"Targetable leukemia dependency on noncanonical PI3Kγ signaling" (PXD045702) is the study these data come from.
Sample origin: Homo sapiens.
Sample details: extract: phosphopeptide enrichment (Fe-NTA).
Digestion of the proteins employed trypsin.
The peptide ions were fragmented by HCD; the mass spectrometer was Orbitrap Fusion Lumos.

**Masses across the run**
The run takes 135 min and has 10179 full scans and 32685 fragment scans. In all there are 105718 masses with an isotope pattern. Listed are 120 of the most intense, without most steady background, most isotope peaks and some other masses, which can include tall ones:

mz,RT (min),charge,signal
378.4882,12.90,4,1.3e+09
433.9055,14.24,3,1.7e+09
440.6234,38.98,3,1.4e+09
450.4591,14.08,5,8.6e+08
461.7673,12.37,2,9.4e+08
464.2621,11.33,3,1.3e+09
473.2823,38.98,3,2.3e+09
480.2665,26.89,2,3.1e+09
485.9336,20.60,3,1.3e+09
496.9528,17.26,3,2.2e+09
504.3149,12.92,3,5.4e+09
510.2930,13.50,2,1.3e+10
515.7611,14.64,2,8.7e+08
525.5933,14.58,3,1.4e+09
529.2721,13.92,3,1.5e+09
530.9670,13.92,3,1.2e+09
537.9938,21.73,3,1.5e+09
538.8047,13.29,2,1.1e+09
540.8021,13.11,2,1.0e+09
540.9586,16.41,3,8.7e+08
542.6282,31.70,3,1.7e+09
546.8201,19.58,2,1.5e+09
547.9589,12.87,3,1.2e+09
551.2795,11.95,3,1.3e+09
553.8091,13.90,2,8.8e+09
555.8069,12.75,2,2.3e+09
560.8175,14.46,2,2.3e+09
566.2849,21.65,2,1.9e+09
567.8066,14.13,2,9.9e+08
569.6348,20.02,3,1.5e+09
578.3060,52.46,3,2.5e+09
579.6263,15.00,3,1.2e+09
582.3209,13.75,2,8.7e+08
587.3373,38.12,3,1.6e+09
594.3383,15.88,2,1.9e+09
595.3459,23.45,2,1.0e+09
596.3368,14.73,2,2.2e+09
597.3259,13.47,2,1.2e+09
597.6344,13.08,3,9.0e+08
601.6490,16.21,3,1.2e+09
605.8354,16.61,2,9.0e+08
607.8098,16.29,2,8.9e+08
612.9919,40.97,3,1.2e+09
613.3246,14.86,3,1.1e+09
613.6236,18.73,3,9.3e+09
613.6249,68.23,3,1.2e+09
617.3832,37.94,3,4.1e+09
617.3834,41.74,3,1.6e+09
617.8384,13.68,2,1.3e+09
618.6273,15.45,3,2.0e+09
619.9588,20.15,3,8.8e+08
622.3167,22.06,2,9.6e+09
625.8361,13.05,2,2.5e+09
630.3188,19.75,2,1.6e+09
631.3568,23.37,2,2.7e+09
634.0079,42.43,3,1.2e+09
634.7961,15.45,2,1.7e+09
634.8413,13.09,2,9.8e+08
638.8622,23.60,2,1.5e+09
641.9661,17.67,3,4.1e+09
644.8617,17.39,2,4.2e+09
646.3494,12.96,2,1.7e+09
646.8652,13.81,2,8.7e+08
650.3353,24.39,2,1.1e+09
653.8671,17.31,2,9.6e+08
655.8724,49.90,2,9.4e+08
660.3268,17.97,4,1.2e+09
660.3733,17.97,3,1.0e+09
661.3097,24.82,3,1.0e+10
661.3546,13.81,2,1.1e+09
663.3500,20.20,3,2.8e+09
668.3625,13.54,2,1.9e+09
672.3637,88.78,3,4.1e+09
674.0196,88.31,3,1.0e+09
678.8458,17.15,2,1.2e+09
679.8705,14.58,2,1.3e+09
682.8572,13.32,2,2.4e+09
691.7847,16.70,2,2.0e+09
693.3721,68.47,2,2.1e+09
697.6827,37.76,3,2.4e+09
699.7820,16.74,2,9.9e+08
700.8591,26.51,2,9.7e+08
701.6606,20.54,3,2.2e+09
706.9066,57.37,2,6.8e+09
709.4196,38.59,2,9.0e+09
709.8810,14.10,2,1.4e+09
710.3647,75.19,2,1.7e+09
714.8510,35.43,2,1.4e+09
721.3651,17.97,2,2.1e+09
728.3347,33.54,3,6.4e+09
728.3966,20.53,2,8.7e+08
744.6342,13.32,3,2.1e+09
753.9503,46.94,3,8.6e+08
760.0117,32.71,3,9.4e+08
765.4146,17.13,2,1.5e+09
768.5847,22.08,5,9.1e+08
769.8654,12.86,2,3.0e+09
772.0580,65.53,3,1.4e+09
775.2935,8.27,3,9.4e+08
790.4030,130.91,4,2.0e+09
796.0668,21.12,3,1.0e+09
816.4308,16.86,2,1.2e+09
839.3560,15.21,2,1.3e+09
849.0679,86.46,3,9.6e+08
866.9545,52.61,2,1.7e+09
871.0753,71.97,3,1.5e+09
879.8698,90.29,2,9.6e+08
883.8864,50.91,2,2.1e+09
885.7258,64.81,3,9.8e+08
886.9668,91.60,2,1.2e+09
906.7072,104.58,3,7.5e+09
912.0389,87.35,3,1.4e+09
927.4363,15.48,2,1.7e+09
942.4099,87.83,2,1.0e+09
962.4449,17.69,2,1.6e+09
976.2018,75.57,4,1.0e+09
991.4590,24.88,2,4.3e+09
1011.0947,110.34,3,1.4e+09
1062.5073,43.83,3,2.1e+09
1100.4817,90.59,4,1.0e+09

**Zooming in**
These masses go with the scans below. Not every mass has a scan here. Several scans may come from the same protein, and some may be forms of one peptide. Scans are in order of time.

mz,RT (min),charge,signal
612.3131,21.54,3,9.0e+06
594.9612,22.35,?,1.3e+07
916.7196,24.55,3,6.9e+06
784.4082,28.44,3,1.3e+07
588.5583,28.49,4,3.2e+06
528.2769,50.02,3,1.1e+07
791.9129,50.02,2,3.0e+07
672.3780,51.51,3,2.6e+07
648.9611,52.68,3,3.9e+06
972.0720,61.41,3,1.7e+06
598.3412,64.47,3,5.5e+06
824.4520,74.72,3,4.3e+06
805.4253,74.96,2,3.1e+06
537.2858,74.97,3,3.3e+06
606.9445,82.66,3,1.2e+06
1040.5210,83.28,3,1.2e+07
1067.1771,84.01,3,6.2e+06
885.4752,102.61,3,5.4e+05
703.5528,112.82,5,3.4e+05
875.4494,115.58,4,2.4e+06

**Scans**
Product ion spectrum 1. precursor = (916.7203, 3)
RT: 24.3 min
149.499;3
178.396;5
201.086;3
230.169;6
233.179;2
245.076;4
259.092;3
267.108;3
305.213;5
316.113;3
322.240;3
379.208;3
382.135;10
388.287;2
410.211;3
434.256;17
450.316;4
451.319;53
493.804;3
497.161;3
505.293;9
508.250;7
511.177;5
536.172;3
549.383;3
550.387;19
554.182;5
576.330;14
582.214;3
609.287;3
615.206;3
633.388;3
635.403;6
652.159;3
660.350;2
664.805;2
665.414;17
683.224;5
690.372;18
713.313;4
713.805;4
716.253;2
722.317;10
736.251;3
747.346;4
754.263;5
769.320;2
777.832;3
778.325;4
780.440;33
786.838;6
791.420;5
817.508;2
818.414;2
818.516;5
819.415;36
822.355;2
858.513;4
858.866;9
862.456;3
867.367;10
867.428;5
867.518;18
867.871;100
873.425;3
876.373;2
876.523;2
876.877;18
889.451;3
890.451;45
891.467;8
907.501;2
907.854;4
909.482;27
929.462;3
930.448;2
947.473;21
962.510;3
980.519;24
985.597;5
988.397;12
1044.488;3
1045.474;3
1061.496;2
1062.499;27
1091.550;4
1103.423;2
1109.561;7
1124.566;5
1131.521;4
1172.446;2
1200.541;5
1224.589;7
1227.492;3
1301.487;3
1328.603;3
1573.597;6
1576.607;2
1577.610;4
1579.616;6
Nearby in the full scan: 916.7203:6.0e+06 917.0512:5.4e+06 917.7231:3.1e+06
Assignment: [TMTpro]-EAANEAGDS[Phospho]S[Phospho]QDEAEDDVK[TMTpro], 99%
Marked peaks:
451.319,y1
890.451,b6
819.415,b5
780.440,y4
909.482,y5
1062.499,b8
980.519,y6
947.473,b7
550.387,y2
690.372,b4
434.256,b1
665.414,y3
576.330,b3
505.293,b2
891.467,y5-H2O
1224.589,y8
1109.561,y7
791.420,a5
305.213,intact tag
1091.550,y7-H2O
1131.521,b9-H3PO4
245.076,int DE
1044.488,b8-H2O
862.456,a6
316.113,int DEA
1045.474,b8-NH3
873.425,b6-NH3
929.462,b7-H2O
962.510,y6-H2O
201.086,int EA
930.448,b7-NH3

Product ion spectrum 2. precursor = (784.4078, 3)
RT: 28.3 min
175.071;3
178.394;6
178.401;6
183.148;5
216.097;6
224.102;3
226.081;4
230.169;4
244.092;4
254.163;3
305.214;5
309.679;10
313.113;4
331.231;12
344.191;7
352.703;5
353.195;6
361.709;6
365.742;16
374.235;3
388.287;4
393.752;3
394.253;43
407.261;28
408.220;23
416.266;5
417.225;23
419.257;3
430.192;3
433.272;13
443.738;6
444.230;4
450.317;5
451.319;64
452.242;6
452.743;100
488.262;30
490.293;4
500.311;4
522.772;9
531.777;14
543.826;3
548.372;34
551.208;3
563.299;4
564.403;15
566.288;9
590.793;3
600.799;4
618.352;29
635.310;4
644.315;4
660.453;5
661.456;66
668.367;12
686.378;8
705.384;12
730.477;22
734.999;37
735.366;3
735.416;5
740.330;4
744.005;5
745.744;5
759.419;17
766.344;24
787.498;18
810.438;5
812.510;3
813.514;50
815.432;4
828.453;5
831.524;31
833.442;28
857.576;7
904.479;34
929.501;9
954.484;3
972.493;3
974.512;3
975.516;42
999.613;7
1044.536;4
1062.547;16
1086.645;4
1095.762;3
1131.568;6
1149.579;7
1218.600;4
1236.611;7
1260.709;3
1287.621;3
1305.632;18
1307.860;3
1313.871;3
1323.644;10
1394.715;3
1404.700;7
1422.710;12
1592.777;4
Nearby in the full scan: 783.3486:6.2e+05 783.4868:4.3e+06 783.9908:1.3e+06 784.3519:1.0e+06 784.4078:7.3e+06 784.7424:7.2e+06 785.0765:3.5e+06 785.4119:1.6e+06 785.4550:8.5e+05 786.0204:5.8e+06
Assignment: [TMTpro]-QGQSQAASSSSVTS[Phospho]PIK[TMTpro], 99%
Marked peaks:
661.456,y3
451.319,y1
975.516,b7
904.479,b6
831.524,y5-H3PO4
618.352,b3
833.442,b5
730.477,y4-H3PO4
1305.632,b11-H2O
365.742,y4-H3PO4^2
1062.547,b8
564.403,y2
433.272,b1
331.231,y3^2
705.384,b4
1422.710,b12
1323.644,b11
929.501,y5
1236.611,b10
1149.579,b9
1404.700,b12-H2O
216.097,int QS
1131.568,b9-H2O
828.453,y4
416.266,y5-H3PO4^2
810.438,y4-H2O
305.214,intact tag
1218.600,b10-H2O
1592.777,b14-H3PO4
490.293,b2
1044.536,b8-H2O
815.432,b5-H2O
1394.715,a12
175.071,int SS

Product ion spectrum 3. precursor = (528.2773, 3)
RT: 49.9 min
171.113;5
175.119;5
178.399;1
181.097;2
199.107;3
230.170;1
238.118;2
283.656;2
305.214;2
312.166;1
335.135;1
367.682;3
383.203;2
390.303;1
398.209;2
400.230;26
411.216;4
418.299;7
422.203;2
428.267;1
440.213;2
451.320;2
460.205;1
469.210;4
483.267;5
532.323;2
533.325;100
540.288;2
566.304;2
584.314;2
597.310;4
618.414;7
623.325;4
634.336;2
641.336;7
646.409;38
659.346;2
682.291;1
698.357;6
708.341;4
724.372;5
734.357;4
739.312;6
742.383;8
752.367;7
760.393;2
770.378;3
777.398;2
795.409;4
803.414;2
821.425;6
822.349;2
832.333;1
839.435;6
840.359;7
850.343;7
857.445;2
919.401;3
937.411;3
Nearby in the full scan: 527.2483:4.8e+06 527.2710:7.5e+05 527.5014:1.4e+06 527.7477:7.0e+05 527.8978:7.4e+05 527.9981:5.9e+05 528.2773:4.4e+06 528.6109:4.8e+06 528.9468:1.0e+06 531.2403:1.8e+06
Assignment: [TMTpro]-LDIPTGTT[Phospho]PQR, 95%
Marked peaks:
533.325,b2
646.409,b3
400.230,y3
742.383,y7-H3PO4
618.414,a3
418.299,b1
641.336,y6-H3PO4
840.359,y7
839.435,y8-H3PO4
739.312,y6
171.113,int PT-CO
483.267,y4-H3PO4
175.119,y1
469.210,y8^2
199.107,int PT
919.401,y8-H2O
937.411,y8
305.214,intact tag
181.097,int PT-H2O
383.203,y3-NH3
822.349,y7-H2O
584.314,y5-H3PO4
390.303,a1
460.205,y8-H2O^2
682.291,y5

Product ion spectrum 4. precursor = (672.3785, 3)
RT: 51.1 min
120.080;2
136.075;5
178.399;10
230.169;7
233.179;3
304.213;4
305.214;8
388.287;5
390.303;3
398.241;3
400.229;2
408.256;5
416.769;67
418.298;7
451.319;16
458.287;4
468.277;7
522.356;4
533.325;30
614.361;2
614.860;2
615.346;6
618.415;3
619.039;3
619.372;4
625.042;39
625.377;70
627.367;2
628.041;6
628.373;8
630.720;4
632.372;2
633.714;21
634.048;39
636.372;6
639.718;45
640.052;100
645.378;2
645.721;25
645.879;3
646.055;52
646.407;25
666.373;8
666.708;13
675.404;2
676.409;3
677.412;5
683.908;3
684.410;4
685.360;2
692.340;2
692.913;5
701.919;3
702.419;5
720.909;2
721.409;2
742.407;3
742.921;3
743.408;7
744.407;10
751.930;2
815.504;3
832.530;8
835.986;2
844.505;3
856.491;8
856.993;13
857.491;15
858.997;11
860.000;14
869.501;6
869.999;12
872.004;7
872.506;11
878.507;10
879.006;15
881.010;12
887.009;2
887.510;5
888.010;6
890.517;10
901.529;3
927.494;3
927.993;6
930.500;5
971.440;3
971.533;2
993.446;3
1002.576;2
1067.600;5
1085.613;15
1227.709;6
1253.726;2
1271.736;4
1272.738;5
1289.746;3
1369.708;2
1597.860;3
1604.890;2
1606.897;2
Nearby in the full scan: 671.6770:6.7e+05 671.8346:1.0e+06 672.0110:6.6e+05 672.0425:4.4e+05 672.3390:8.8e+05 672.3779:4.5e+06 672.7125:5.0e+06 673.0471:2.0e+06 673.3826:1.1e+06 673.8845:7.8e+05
Compared with scan 3, the neutral mass is about 432.30 Da heavier. Shared peaks include scan 3's b1, b2 and b3. Moved by the same mass, divided by the ion's charge: that scan's y3 to 832.530 (y4 here), y8 to 1369.708 (y9 here), y8^2 to 685.360 (y9^2 here).
Assignment: [TMTpro]-LDIPTGTT[Phospho]PQRK[TMTpro], 99%
Marked peaks:
640.052,precursor-H3PO4^3 isotope
416.769,y4^2
639.718,precursor-H3PO4^3
533.325,b2
646.407,b3
451.319,y1
1085.613,b8-H3PO4
666.708,precursor-H2O^3 isotope
305.214,intact tag
832.530,y4
666.373,precursor-H2O^3
418.298,b1
636.372,y9-H3PO4^2
408.256,y4-NH3^2
692.913,y10-H3PO4^2
1272.738,y9-H3PO4 isotope
1271.736,y9-H3PO4
458.287,y5-H3PO4^2
304.213,y2^2
815.504,y4-NH3
618.415,a3
844.505,b5
390.303,a1
901.529,b6
685.360,y9^2
1002.576,b7
1369.708,y9

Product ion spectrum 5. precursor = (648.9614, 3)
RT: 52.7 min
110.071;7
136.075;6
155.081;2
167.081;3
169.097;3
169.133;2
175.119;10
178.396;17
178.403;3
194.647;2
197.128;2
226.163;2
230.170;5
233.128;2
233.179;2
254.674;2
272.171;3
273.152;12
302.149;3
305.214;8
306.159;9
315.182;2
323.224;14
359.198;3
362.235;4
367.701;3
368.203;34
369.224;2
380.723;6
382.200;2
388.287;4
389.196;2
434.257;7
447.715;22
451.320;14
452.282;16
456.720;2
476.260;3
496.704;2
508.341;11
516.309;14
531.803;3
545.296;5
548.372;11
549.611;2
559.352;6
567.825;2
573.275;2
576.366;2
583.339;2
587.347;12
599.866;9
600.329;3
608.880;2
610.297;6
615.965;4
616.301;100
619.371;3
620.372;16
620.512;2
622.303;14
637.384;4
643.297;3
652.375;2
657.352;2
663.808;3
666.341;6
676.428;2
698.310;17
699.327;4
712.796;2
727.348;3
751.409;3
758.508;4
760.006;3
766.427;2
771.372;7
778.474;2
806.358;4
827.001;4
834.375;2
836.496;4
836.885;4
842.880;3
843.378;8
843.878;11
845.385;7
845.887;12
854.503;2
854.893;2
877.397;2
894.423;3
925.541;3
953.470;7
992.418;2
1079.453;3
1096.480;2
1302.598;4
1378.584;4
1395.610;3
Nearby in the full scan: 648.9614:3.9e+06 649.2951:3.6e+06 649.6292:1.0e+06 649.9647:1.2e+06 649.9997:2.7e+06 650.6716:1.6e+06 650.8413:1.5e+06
Assignment: [TMTpro]-FPAMSDAYDRT[Phospho]MR, 99%
Marked peaks:
616.301,precursor-H3PO4^3
447.715,y7-H3PO4^2
698.310,y12-H3PO4^2
452.282,b1
620.372,b3
273.152,y4-H3PO4^2
175.119,y1
306.159,y2
305.214,intact tag
953.470,b6
771.372,b11-H3PO4^2
136.075,immonium Y
545.296,y4-H3PO4
1302.598,b9
836.885,b12-H3PO4^2
751.409,b4
894.423,y7-H3PO4
1395.610,y12-H3PO4
389.196,y3-H3PO4
496.704,y7^2
1096.480,y9-H3PO4

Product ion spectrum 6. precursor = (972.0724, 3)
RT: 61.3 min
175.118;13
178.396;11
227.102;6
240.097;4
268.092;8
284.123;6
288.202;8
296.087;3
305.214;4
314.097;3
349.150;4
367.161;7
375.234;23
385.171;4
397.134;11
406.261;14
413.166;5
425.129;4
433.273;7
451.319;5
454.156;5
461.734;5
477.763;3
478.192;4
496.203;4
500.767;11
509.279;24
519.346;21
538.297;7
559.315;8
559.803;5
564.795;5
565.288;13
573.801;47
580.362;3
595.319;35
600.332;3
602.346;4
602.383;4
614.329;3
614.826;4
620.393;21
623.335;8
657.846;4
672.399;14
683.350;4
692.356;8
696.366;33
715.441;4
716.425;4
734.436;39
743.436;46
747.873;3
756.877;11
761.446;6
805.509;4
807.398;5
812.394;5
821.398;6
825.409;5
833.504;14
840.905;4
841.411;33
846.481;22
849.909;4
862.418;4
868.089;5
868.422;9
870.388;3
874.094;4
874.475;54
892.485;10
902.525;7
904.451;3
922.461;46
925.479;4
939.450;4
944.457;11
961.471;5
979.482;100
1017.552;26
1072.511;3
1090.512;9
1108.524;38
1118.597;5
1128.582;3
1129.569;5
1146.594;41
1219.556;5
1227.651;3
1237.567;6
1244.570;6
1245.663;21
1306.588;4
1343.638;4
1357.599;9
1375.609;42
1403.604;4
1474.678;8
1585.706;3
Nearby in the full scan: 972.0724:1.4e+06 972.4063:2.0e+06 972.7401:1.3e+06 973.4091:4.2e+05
Assignment: [TMTpro]-TITNVS[Phospho]DEVS[Phospho]S[Phospho]EEGPETGYSLR, 98%
Marked peaks:
979.482,y9
922.461,y8
1146.594,b8-H3PO4
734.436,b4
1108.524,y10
595.319,y5
696.366,y6
1017.552,b7-H3PO4
375.234,y3
620.393,b3
519.346,b2
1245.663,b9-H3PO4
833.504,b5
406.261,b1
175.118,y1
1090.512,y10-H2O
288.202,y2
902.525,b6-H3PO4
538.297,y4
1237.567,y11
1244.570,b8
284.123,int EGP
227.102,int PE
413.166,int EEGP
461.734,y8^2
825.409,y7
807.398,y7-H2O
961.471,y9-H2O
1219.556,y11-H2O
1306.588,y12-H3PO4
716.425,b4-H2O
305.214,intact tag
602.383,b3-H2O
1343.638,b9
805.509,a5
385.171,int GPET
904.451,y8-H2O

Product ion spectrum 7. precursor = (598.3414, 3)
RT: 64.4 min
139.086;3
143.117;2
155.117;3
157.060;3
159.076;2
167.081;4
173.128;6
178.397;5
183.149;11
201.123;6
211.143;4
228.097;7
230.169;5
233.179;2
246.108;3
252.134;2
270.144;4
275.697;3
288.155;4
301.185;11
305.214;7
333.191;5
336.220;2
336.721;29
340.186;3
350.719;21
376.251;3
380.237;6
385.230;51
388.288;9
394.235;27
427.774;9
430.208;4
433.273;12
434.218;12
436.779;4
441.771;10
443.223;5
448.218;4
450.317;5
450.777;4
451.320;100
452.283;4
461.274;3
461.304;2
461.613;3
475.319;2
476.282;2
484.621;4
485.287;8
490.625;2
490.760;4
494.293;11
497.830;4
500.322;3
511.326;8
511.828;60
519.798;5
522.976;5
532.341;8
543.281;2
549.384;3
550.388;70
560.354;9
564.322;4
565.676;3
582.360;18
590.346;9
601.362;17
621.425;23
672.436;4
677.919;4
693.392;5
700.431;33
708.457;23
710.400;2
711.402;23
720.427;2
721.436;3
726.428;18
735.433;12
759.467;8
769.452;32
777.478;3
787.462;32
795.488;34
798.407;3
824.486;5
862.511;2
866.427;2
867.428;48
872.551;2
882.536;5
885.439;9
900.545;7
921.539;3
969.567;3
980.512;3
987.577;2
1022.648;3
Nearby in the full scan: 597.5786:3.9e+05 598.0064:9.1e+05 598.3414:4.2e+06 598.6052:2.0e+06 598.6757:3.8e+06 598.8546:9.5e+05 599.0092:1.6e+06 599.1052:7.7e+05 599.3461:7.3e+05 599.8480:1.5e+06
Assignment: [TMTpro]-QVS[Phospho]VSISSAVK[TMTpro], 99%
Marked peaks:
451.320,y1
550.388,y2
867.428,b5-H2O
795.488,y5
700.431,b4-H3PO4
787.462,b5-H3PO4
621.425,y3
708.457,y4
601.362,b3-H3PO4
433.273,b1
885.439,b5
532.341,b2
900.545,b6-H3PO4
305.214,intact tag
228.097,int SSA-H2O
173.128,int SI-CO
201.123,int SI
270.144,int SIS-H2O
288.155,int SIS
980.512,b6-H2O
246.108,int SSA
798.407,b4
777.478,y5-H2O
275.697,y2^2
565.676,precursor-H3PO4^3
987.577,b7-H3PO4
159.076,int SA

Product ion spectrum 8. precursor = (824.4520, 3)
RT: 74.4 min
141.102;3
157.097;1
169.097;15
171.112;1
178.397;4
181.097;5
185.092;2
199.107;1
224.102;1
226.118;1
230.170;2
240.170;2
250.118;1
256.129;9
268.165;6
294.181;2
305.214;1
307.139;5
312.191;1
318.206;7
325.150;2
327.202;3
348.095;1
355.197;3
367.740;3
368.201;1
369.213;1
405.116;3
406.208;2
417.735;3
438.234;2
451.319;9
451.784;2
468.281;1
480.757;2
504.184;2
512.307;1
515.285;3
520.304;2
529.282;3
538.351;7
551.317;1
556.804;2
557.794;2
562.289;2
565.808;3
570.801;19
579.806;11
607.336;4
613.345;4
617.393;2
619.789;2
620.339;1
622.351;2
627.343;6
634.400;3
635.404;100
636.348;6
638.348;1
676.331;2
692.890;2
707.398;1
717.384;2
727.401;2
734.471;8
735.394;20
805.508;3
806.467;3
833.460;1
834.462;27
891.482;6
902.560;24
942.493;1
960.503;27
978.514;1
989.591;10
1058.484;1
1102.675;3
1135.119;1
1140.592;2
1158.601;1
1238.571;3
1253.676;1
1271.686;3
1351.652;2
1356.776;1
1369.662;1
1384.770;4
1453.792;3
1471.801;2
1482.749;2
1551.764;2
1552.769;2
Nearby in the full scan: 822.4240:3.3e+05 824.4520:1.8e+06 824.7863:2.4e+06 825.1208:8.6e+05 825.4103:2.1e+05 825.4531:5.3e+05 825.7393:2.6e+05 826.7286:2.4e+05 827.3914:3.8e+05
Assignment: [TMTpro]-GGTSQVGS[Phospho]PTLLSPAVPSK[TMTpro], 99%
Marked peaks:
635.404,y3
960.503,b8-H3PO4
834.462,b6
902.560,y6
735.394,b5
169.097,int PA
989.591,y7
256.129,int SPA
451.319,y1
734.471,y4
538.351,y2
318.206,y3^2
891.482,b7
268.165,int PAV
181.097,int PT-H2O
1384.770,b12-H3PO4
607.336,b4
1238.571,b10-H2O
355.197,int SPAV
1102.675,y8
1271.686,b11-H3PO4
141.102,int PA-CO
806.467,a6
367.740,y4^2
805.508,y5
520.304,b3
185.092,int SP
1552.769,b13-H2O isotope
1551.764,b13-H2O
1471.801,b13-H3PO4
1482.749,b12
717.384,b5-H2O
451.784,y6^2
294.181,int PTL-H2O
1351.652,b11-H2O
617.393,y3-H2O
199.107,int PT
305.214,intact tag
707.398,a5
369.213,int LSPA
1158.601,b10-H3PO4
171.112,int AV
157.097,int VG
312.191,int PTL
512.307,int PTLLS
1369.662,b11
1058.484,b8

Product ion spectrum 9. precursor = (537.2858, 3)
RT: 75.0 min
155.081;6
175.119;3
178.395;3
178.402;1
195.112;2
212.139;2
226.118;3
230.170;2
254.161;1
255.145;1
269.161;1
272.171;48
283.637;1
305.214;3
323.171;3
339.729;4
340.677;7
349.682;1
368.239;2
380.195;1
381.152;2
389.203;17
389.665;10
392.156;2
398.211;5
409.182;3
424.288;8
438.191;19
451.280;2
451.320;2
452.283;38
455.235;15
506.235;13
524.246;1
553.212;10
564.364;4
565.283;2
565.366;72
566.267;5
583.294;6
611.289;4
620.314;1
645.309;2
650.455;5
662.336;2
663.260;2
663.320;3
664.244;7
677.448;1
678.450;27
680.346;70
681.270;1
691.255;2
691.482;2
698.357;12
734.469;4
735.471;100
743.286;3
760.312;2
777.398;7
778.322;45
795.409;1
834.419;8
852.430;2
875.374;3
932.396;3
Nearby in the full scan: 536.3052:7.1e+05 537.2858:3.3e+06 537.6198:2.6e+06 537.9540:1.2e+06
Assignment: [TMTpro]-FLLGPPQGGS[Phospho]PR, 99%
Marked peaks:
735.471,b4
565.366,b2
680.346,y7-H3PO4
272.171,y2
778.322,y7
452.283,b1
678.450,b3
438.191,y8^2
389.203,y8-H3PO4^2
455.235,y5-H3PO4
553.212,y5
389.665,y7^2
834.419,y9-H3PO4
424.288,a1
340.677,y7-H3PO4^2
664.244,y6-NH3
777.398,y8-H3PO4
583.294,y6-H3PO4
155.081,int GP
398.211,y4-H3PO4
650.455,a3
305.214,intact tag
175.119,y1
226.118,int PQ
875.374,y8
932.396,y9
323.171,int PPQ
663.260,y6-H2O
760.312,y7-H2O
195.112,int PP
381.152,y7-NH3^2
380.195,int GPPQ
255.145,y2-NH3
254.161,y2-H2O
681.270,y6

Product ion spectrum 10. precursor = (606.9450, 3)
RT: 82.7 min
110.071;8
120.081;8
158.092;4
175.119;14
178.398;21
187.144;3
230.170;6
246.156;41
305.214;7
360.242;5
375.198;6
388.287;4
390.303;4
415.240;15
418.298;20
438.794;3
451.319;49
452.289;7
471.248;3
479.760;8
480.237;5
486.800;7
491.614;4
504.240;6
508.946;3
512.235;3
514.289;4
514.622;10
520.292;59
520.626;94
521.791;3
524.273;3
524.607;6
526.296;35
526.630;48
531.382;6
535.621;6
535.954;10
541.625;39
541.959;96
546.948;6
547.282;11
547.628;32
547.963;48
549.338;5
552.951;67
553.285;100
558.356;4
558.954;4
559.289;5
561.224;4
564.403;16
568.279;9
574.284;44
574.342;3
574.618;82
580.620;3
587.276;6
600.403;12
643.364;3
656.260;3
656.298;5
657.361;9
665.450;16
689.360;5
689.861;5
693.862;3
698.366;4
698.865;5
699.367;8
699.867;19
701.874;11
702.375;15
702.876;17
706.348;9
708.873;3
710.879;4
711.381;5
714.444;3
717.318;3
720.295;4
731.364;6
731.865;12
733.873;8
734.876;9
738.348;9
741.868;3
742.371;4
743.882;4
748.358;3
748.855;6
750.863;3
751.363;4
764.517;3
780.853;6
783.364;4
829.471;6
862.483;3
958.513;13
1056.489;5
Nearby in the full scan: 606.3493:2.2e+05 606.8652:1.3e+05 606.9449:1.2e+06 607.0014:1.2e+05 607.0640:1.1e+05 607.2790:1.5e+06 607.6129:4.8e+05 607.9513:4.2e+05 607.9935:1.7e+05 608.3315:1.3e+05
Assignment: [TMTpro]-LLS[Phospho]FRS[Phospho]M[Oxidation]EEAR, 90%
Marked peaks:
574.618,precursor-H3PO4^3 isotope
574.284,precursor-H3PO4^3
246.156,y2
418.298,b1
175.119,y1
600.403,b3-H3PO4
738.348,b9-H3PO4^2
120.081,immonium F
452.289,b5-H3PO4^2
305.214,intact tag
531.382,b2
375.198,y3
504.240,y4
587.276,y5-CH4SO
390.303,a1
561.224,y8^2
158.092,y1-NH3
720.295,y6-H3PO4
512.235,y8-H3PO4^2

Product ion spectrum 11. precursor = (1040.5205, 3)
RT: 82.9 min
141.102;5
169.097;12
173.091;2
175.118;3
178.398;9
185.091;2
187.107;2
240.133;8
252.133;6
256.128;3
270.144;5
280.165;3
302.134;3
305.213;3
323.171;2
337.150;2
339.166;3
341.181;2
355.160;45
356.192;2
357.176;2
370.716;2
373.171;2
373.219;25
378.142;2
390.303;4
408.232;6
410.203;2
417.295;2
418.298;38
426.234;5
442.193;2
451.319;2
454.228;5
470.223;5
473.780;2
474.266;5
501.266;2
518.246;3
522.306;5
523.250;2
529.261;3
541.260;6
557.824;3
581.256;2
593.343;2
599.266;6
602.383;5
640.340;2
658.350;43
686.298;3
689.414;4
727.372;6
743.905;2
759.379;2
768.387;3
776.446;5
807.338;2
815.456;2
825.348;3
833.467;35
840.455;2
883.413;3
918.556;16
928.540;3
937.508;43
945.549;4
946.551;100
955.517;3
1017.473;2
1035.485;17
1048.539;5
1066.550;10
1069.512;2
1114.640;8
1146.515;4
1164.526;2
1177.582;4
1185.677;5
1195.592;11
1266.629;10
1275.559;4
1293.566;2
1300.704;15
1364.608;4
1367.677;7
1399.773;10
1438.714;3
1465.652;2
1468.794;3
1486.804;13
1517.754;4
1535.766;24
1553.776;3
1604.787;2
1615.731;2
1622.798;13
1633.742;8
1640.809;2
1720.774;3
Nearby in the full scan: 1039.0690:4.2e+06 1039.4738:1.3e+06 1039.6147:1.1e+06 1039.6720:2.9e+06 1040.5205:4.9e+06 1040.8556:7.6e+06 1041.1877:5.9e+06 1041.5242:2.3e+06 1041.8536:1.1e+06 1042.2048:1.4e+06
Assignment: [TMTpro]-LPSSSGLPAADVSPATAEEPLS[Phospho]PSTPTR, 99%
Marked peaks:
946.551,b7
355.160,int PAAD
937.508,y9-H3PO4
658.350,y6
418.298,b1
833.467,b6
373.219,y3
1535.766,y15-H3PO4
1035.485,y9
918.556,a7
1300.704,b11
1622.798,y16-H3PO4
1486.804,b13
169.097,int PA
1195.592,y11-H3PO4
1399.773,b12
1066.550,y10-H3PO4
1266.629,y12-H3PO4
240.133,int PAA
1114.640,b9
1633.742,y15
1367.677,y13-H3PO4
599.266,int PATAEE
541.260,int PAADVS
252.133,int PAT-H2O
727.372,y7-H3PO4
1185.677,b10
474.266,y4
776.446,b5
141.102,int PA-CO
470.223,int PATAE
454.228,int PAADV
270.144,int PAT
602.383,b3
689.414,b4
1275.559,y11-H2O
390.303,a1
1364.608,y12
1146.515,y10-H2O
302.134,int DVS
305.213,intact tag
1438.714,y14-H3PO4
175.118,y1
1468.794,b13-H2O
1720.774,y16
928.540,b7-H2O
768.387,y15-H3PO4^2
256.128,int SPA
529.261,int PSSSGL
825.348,y7
518.246,y9^2
187.107,int VS
341.181,int PATA
815.456,b6-H2O
840.455,y8-H3PO4
1465.652,y13
357.176,int AADV
173.091,int AT
373.171,int ADVS
807.338,y7-H2O
378.142,int PLS[Phospho]
185.091,int PS
640.340,y6-H2O
1615.731,y15-H2O
1164.526,y10
1293.566,y11
1017.473,y9-H2O
356.192,y3-NH3

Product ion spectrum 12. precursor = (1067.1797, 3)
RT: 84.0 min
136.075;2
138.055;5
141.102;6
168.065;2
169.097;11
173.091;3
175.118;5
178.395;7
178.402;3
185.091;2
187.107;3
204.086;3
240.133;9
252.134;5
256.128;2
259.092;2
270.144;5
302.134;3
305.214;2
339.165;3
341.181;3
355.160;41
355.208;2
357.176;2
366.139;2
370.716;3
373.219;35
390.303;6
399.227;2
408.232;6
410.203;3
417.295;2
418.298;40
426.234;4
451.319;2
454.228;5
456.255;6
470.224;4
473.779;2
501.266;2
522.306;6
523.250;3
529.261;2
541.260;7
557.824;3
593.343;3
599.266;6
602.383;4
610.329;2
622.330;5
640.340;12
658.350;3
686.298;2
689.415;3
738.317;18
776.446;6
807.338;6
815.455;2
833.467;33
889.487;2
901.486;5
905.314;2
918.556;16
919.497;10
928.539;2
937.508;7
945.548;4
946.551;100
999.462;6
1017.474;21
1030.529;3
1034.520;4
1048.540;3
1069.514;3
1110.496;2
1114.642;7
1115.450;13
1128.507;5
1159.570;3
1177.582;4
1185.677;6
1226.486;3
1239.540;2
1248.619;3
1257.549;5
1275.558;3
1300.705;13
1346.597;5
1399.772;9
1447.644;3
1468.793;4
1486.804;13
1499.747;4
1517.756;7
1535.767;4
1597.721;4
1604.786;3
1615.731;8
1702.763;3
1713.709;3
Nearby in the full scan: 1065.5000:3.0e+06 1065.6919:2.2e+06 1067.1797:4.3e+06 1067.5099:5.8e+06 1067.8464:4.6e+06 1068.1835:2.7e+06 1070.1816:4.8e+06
Relative to scan 11, this peptide measures about 79.98 Da heavier. Recurring here: that scan's b7, b9, b10, b11, b12, b13, y1 and y3. Shifted by that mass: scan 11's y6 to 738.317, y7 to 905.314, y9 to 1115.450, y15 to 1713.709.
Assignment: [TMTpro]-LPSSSGLPAADVSPATAEEPLS[Phospho]PST[Phospho]PTR, 95%
Marked peaks:
946.551,b7
355.160,int PAAD
418.298,b1
373.219,y3
833.467,b6
1017.474,y9-H3PO4
738.317,y6
918.556,a7
1300.705,b11
1486.804,b13
1115.450,y9
640.340,y6-H3PO4
169.097,int PA
240.133,int PAA
1399.772,b12
1615.731,y15-H3PO4
1114.642,b9
541.260,int PAADVS
807.338,y7-H3PO4
456.255,y4-H3PO4
141.102,int PA-CO
599.266,int PATAEE
776.446,b5
390.303,a1
1185.677,b10
270.144,int PAT
175.118,y1
252.134,int PAT-H2O
454.228,int PAADV
1346.597,y12-H3PO4
1034.520,precursor-H3PO4^3
470.224,int PATAE
602.383,b3
1468.793,b13-H2O
1713.709,y15
1275.558,y11-H3PO4
1226.486,y10-H2O
1702.763,y16-H3PO4
689.415,b4
302.134,int DVS
1447.644,y13-H3PO4
173.091,int AT
187.107,int VS
341.181,int PATA
256.128,int SPA
529.261,int PSSSGL
357.176,int AADV
305.214,intact tag
259.092,int EE
815.455,b6-H2O
905.314,y7
185.091,int PS
928.539,b7-H2O
355.208,y3-H2O

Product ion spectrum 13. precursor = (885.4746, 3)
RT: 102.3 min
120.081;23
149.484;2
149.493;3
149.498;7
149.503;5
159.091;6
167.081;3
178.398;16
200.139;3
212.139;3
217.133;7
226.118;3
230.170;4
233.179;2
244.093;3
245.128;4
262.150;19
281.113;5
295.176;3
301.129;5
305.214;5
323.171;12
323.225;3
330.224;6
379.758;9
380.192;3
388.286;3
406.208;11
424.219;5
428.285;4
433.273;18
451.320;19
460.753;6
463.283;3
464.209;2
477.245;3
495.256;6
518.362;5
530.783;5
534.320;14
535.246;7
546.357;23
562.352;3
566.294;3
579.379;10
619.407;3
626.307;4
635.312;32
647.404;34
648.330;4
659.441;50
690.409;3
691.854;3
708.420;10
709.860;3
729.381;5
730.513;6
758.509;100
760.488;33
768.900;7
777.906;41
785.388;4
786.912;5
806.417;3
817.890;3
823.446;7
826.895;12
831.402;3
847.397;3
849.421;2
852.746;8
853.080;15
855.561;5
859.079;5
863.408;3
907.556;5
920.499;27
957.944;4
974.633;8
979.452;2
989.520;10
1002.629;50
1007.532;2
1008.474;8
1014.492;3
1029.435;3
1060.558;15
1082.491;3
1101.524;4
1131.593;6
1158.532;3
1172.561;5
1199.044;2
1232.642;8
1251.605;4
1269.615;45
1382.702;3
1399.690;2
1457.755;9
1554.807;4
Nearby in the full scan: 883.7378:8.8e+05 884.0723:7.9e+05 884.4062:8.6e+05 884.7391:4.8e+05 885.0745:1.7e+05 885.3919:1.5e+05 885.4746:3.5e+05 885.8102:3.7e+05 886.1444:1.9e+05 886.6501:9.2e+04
Assignment: [TMTpro]-QILVPFPPQTAAS[Phospho]PDEQK[TMTpro], 99%
Marked peaks:
758.509,b4
1002.629,b6
659.441,b3
777.906,y12-H3PO4^2
920.499,y5
120.081,immonium F
546.357,b2
451.320,y1
433.273,b1
1060.558,y7-H3PO4
323.171,int PPQ
826.895,y12^2
708.420,y3
989.520,y6-H3PO4
579.379,y2
1457.755,y11-H3PO4
974.633,a6
1232.642,y9-H3PO4
823.446,y4
535.246,y6-H2O^2
217.133,int PF-CO
460.753,y5^2
1131.593,y8-H3PO4
730.513,a4
495.256,int PPQTA
530.783,y7-H3PO4^2
424.219,int PPQT
855.561,b5
305.214,intact tag
518.362,a2
729.381,y11-H3PO4^2
245.128,int PF
1554.807,y12-H3PO4
817.890,y12-H2O^2
566.294,int PPQTAA
690.409,y3-H2O
226.118,int PQ
562.352,y2-NH3
1158.532,y7
806.417,y4-NH3

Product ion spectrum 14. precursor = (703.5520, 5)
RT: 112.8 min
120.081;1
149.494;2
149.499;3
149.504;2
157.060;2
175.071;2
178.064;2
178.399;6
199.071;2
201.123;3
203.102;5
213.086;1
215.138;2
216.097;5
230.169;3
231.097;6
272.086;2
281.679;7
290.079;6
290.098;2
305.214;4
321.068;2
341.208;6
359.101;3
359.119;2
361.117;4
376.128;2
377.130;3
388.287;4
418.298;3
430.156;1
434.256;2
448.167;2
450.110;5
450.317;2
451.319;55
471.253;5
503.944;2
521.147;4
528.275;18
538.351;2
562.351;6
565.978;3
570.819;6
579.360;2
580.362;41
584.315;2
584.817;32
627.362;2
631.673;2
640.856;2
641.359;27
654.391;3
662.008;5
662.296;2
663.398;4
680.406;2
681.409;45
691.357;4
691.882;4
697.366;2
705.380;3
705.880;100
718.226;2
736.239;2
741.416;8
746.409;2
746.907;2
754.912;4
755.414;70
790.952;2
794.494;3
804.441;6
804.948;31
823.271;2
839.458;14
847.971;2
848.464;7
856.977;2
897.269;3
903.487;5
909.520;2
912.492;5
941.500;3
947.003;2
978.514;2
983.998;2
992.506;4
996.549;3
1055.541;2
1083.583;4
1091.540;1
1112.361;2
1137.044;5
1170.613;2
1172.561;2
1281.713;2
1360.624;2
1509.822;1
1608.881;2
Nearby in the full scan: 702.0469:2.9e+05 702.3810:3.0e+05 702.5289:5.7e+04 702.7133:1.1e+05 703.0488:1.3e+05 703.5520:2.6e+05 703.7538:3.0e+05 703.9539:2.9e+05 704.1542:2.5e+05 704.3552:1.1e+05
Assignment: [TMTpro]-EQELHNLLEVVSQC[Carbamidomethyl]C[Carbamidomethyl]EASSSDITEK[TMTpro], 99%
Marked peaks:
705.880,b9^2
755.414,b10^2
451.319,y1
681.409,y3
580.362,y2
584.817,b7^2
804.948,b11^2
641.359,b8^2
528.275,b6^2
839.458,b12-H2O^2
281.679,y2-H2O^2
848.464,b12^2
804.441,b4
562.351,y2-H2O
341.208,y3^2
290.079,int C[Carbamidomethyl]E
231.097,int TE
903.487,b13-H2O^2
216.097,int SQ
471.253,b5^2
203.102,int TE-CO
450.110,int C[Carbamidomethyl]C[Carbamidomethyl]E
912.492,b13^2
1137.044,b16^2
521.147,int C[Carbamidomethyl]C[Carbamidomethyl]EA
361.117,int C[Carbamidomethyl]EA
663.398,y3-H2O
691.357,b3
1083.583,y7
305.214,intact tag
992.506,b14^2
377.130,int SSSD
794.494,y4
941.500,b5
996.549,y6
376.128,int SQC[Carbamidomethyl]
1170.613,y8
1172.561,b17^2
697.366,b9-NH3^2
321.068,int C[Carbamidomethyl]C[Carbamidomethyl]
909.520,y5
746.907,b10-NH3^2
175.071,int SS
1608.881,b11
290.098,int SSD
1055.541,b6
983.998,b14-NH3^2
272.086,int SSD-H2O
215.138,int IT
746.409,b10-H2O^2
157.060,int SS-H2O
1360.624,b21^2
1281.713,b8
434.256,b1
1509.822,b10
213.086,int TE-H2O

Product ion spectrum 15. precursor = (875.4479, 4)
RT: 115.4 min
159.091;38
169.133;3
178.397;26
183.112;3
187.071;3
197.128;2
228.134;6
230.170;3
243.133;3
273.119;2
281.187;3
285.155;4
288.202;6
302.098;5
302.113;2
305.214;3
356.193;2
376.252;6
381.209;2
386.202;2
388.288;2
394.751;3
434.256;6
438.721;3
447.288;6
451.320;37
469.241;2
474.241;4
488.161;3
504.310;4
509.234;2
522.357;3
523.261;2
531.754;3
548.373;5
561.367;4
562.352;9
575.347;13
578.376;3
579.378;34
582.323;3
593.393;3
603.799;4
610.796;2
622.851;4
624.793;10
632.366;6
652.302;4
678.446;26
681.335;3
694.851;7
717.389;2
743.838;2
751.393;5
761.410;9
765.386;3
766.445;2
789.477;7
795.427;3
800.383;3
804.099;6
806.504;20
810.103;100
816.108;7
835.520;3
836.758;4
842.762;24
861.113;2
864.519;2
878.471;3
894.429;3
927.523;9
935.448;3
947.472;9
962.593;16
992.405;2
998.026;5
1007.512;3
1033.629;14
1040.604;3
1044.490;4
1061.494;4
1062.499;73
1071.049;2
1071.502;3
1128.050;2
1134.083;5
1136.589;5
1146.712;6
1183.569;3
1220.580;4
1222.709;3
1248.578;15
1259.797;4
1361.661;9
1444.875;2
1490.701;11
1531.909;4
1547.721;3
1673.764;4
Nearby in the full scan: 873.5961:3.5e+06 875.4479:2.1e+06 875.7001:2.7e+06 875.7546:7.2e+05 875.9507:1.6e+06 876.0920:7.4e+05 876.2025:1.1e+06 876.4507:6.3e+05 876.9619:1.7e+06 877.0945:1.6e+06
Assignment: [TMTpro]-AAGAGEDADWLEGGS[Phospho]PVSGQLLAGVQVQK[TMTpro], 99%
Marked peaks:
1062.499,b9
159.091,immonium W
451.320,y1
579.378,y2
678.446,y3
806.504,y4
962.593,y6
1248.578,b10
1033.629,y7
575.347,b4
1490.701,b12
761.410,b6
1361.661,b11
947.472,b8
562.352,y2-NH3
789.477,y4-NH3
1146.712,y8
447.288,b2
376.252,b1
632.366,b5
228.134,int VQ
302.098,int GED
285.155,int GVQ
1259.797,y9
1531.909,y12
1044.490,b9-H2O
1673.764,b15-H3PO4
504.310,b3
561.367,y2-H2O
1220.580,a10
582.323,int PVSGQL
1547.721,b13
305.214,intact tag
243.133,int LE
187.071,int GE
169.133,int PV-CO
356.193,int QVQ
864.519,y14^2
302.113,int DW
469.241,int PVSGQ
273.119,int SGQ
386.202,int SGQL
197.128,int PV
1444.875,y11

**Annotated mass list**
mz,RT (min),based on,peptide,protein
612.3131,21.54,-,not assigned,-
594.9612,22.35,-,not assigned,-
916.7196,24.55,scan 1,[TMTpro]-EAANEAGDS[Phospho]S[Phospho]QDEAEDDVK[TMTpro],POLR3E
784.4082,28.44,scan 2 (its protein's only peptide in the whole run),[TMTpro]-QGQSQAASSSSVTS[Phospho]PIK[TMTpro],CCNT2 (rests on one peptide)
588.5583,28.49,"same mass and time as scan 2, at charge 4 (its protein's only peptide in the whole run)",[TMTpro]-QGQSQAASSSSVTS[Phospho]PIK[TMTpro],CCNT2 (rests on one peptide)
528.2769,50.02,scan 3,[TMTpro]-LDIPTGTT[Phospho]PQR,KIF11
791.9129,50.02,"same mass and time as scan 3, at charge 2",[TMTpro]-LDIPTGTT[Phospho]PQR,KIF11
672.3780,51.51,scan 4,[TMTpro]-LDIPTGTT[Phospho]PQRK[TMTpro],KIF11
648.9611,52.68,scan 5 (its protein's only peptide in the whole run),[TMTpro]-FPAMSDAYDRT[Phospho]MR,PNP (rests on one peptide)
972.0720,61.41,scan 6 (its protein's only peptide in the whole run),[TMTpro]-TITNVS[Phospho]DEVS[Phospho]S[Phospho]EEGPETGYSLR,PHTF2 (rests on one peptide)
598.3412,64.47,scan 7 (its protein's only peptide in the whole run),[TMTpro]-QVS[Phospho]VSISSAVK[TMTpro],GPR183 (rests on one peptide)
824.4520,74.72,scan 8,[TMTpro]-GGTSQVGS[Phospho]PTLLSPAVPSK[TMTpro],SLX4
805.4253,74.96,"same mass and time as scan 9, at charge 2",[TMTpro]-FLLGPPQGGS[Phospho]PR,SLX4
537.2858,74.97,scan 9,[TMTpro]-FLLGPPQGGS[Phospho]PR,SLX4
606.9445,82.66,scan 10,[TMTpro]-LLS[Phospho]FRS[Phospho]M[Oxidation]EEAR,ZZEF1
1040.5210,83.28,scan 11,[TMTpro]-LPSSSGLPAADVSPATAEEPLS[Phospho]PSTPTR,ZZEF1
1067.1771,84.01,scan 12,[TMTpro]-LPSSSGLPAADVSPATAEEPLS[Phospho]PST[Phospho]PTR,ZZEF1
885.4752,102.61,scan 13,[TMTpro]-QILVPFPPQTAAS[Phospho]PDEQK[TMTpro],POLR3E
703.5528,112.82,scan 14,[TMTpro]-EQELHNLLEVVSQC[Carbamidomethyl]C[Carbamidomethyl]EASSSDITEK[TMTpro],KIF11
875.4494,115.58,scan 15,[TMTpro]-AAGAGEDADWLEGGS[Phospho]PVSGQLLAGVQVQK[TMTpro],SLX4

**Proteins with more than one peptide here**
- Scans 1 and 13: 2 peptides of DNA-directed RNA polymerase III subunit RPC5 (POLR3E, Q9NVU0). These scans cover residues 153-171 and 618-635 of its 708 residues.
- Scans 3, 4 and 14: 3 peptides of Kinesin-like protein KIF11 (KIF11, P52732). These scans cover residues 841-865 and 919-930 of its 1056 residues.
- Scans 8, 9 and 15: 3 peptides of Structure-specific endonuclease subunit SLX4 (SLX4, Q8IY92). These scans cover residues 870-898, 1035-1046 and 1063-1081 of its 1834 residues.
- Scans 10, 11 and 12: 2 peptides of Zinc finger ZZ-type and EF-hand domain-containing protein 1 (ZZEF1, O43149). These scans cover residues 1497-1524 and 1535-1545 of its 2961 residues.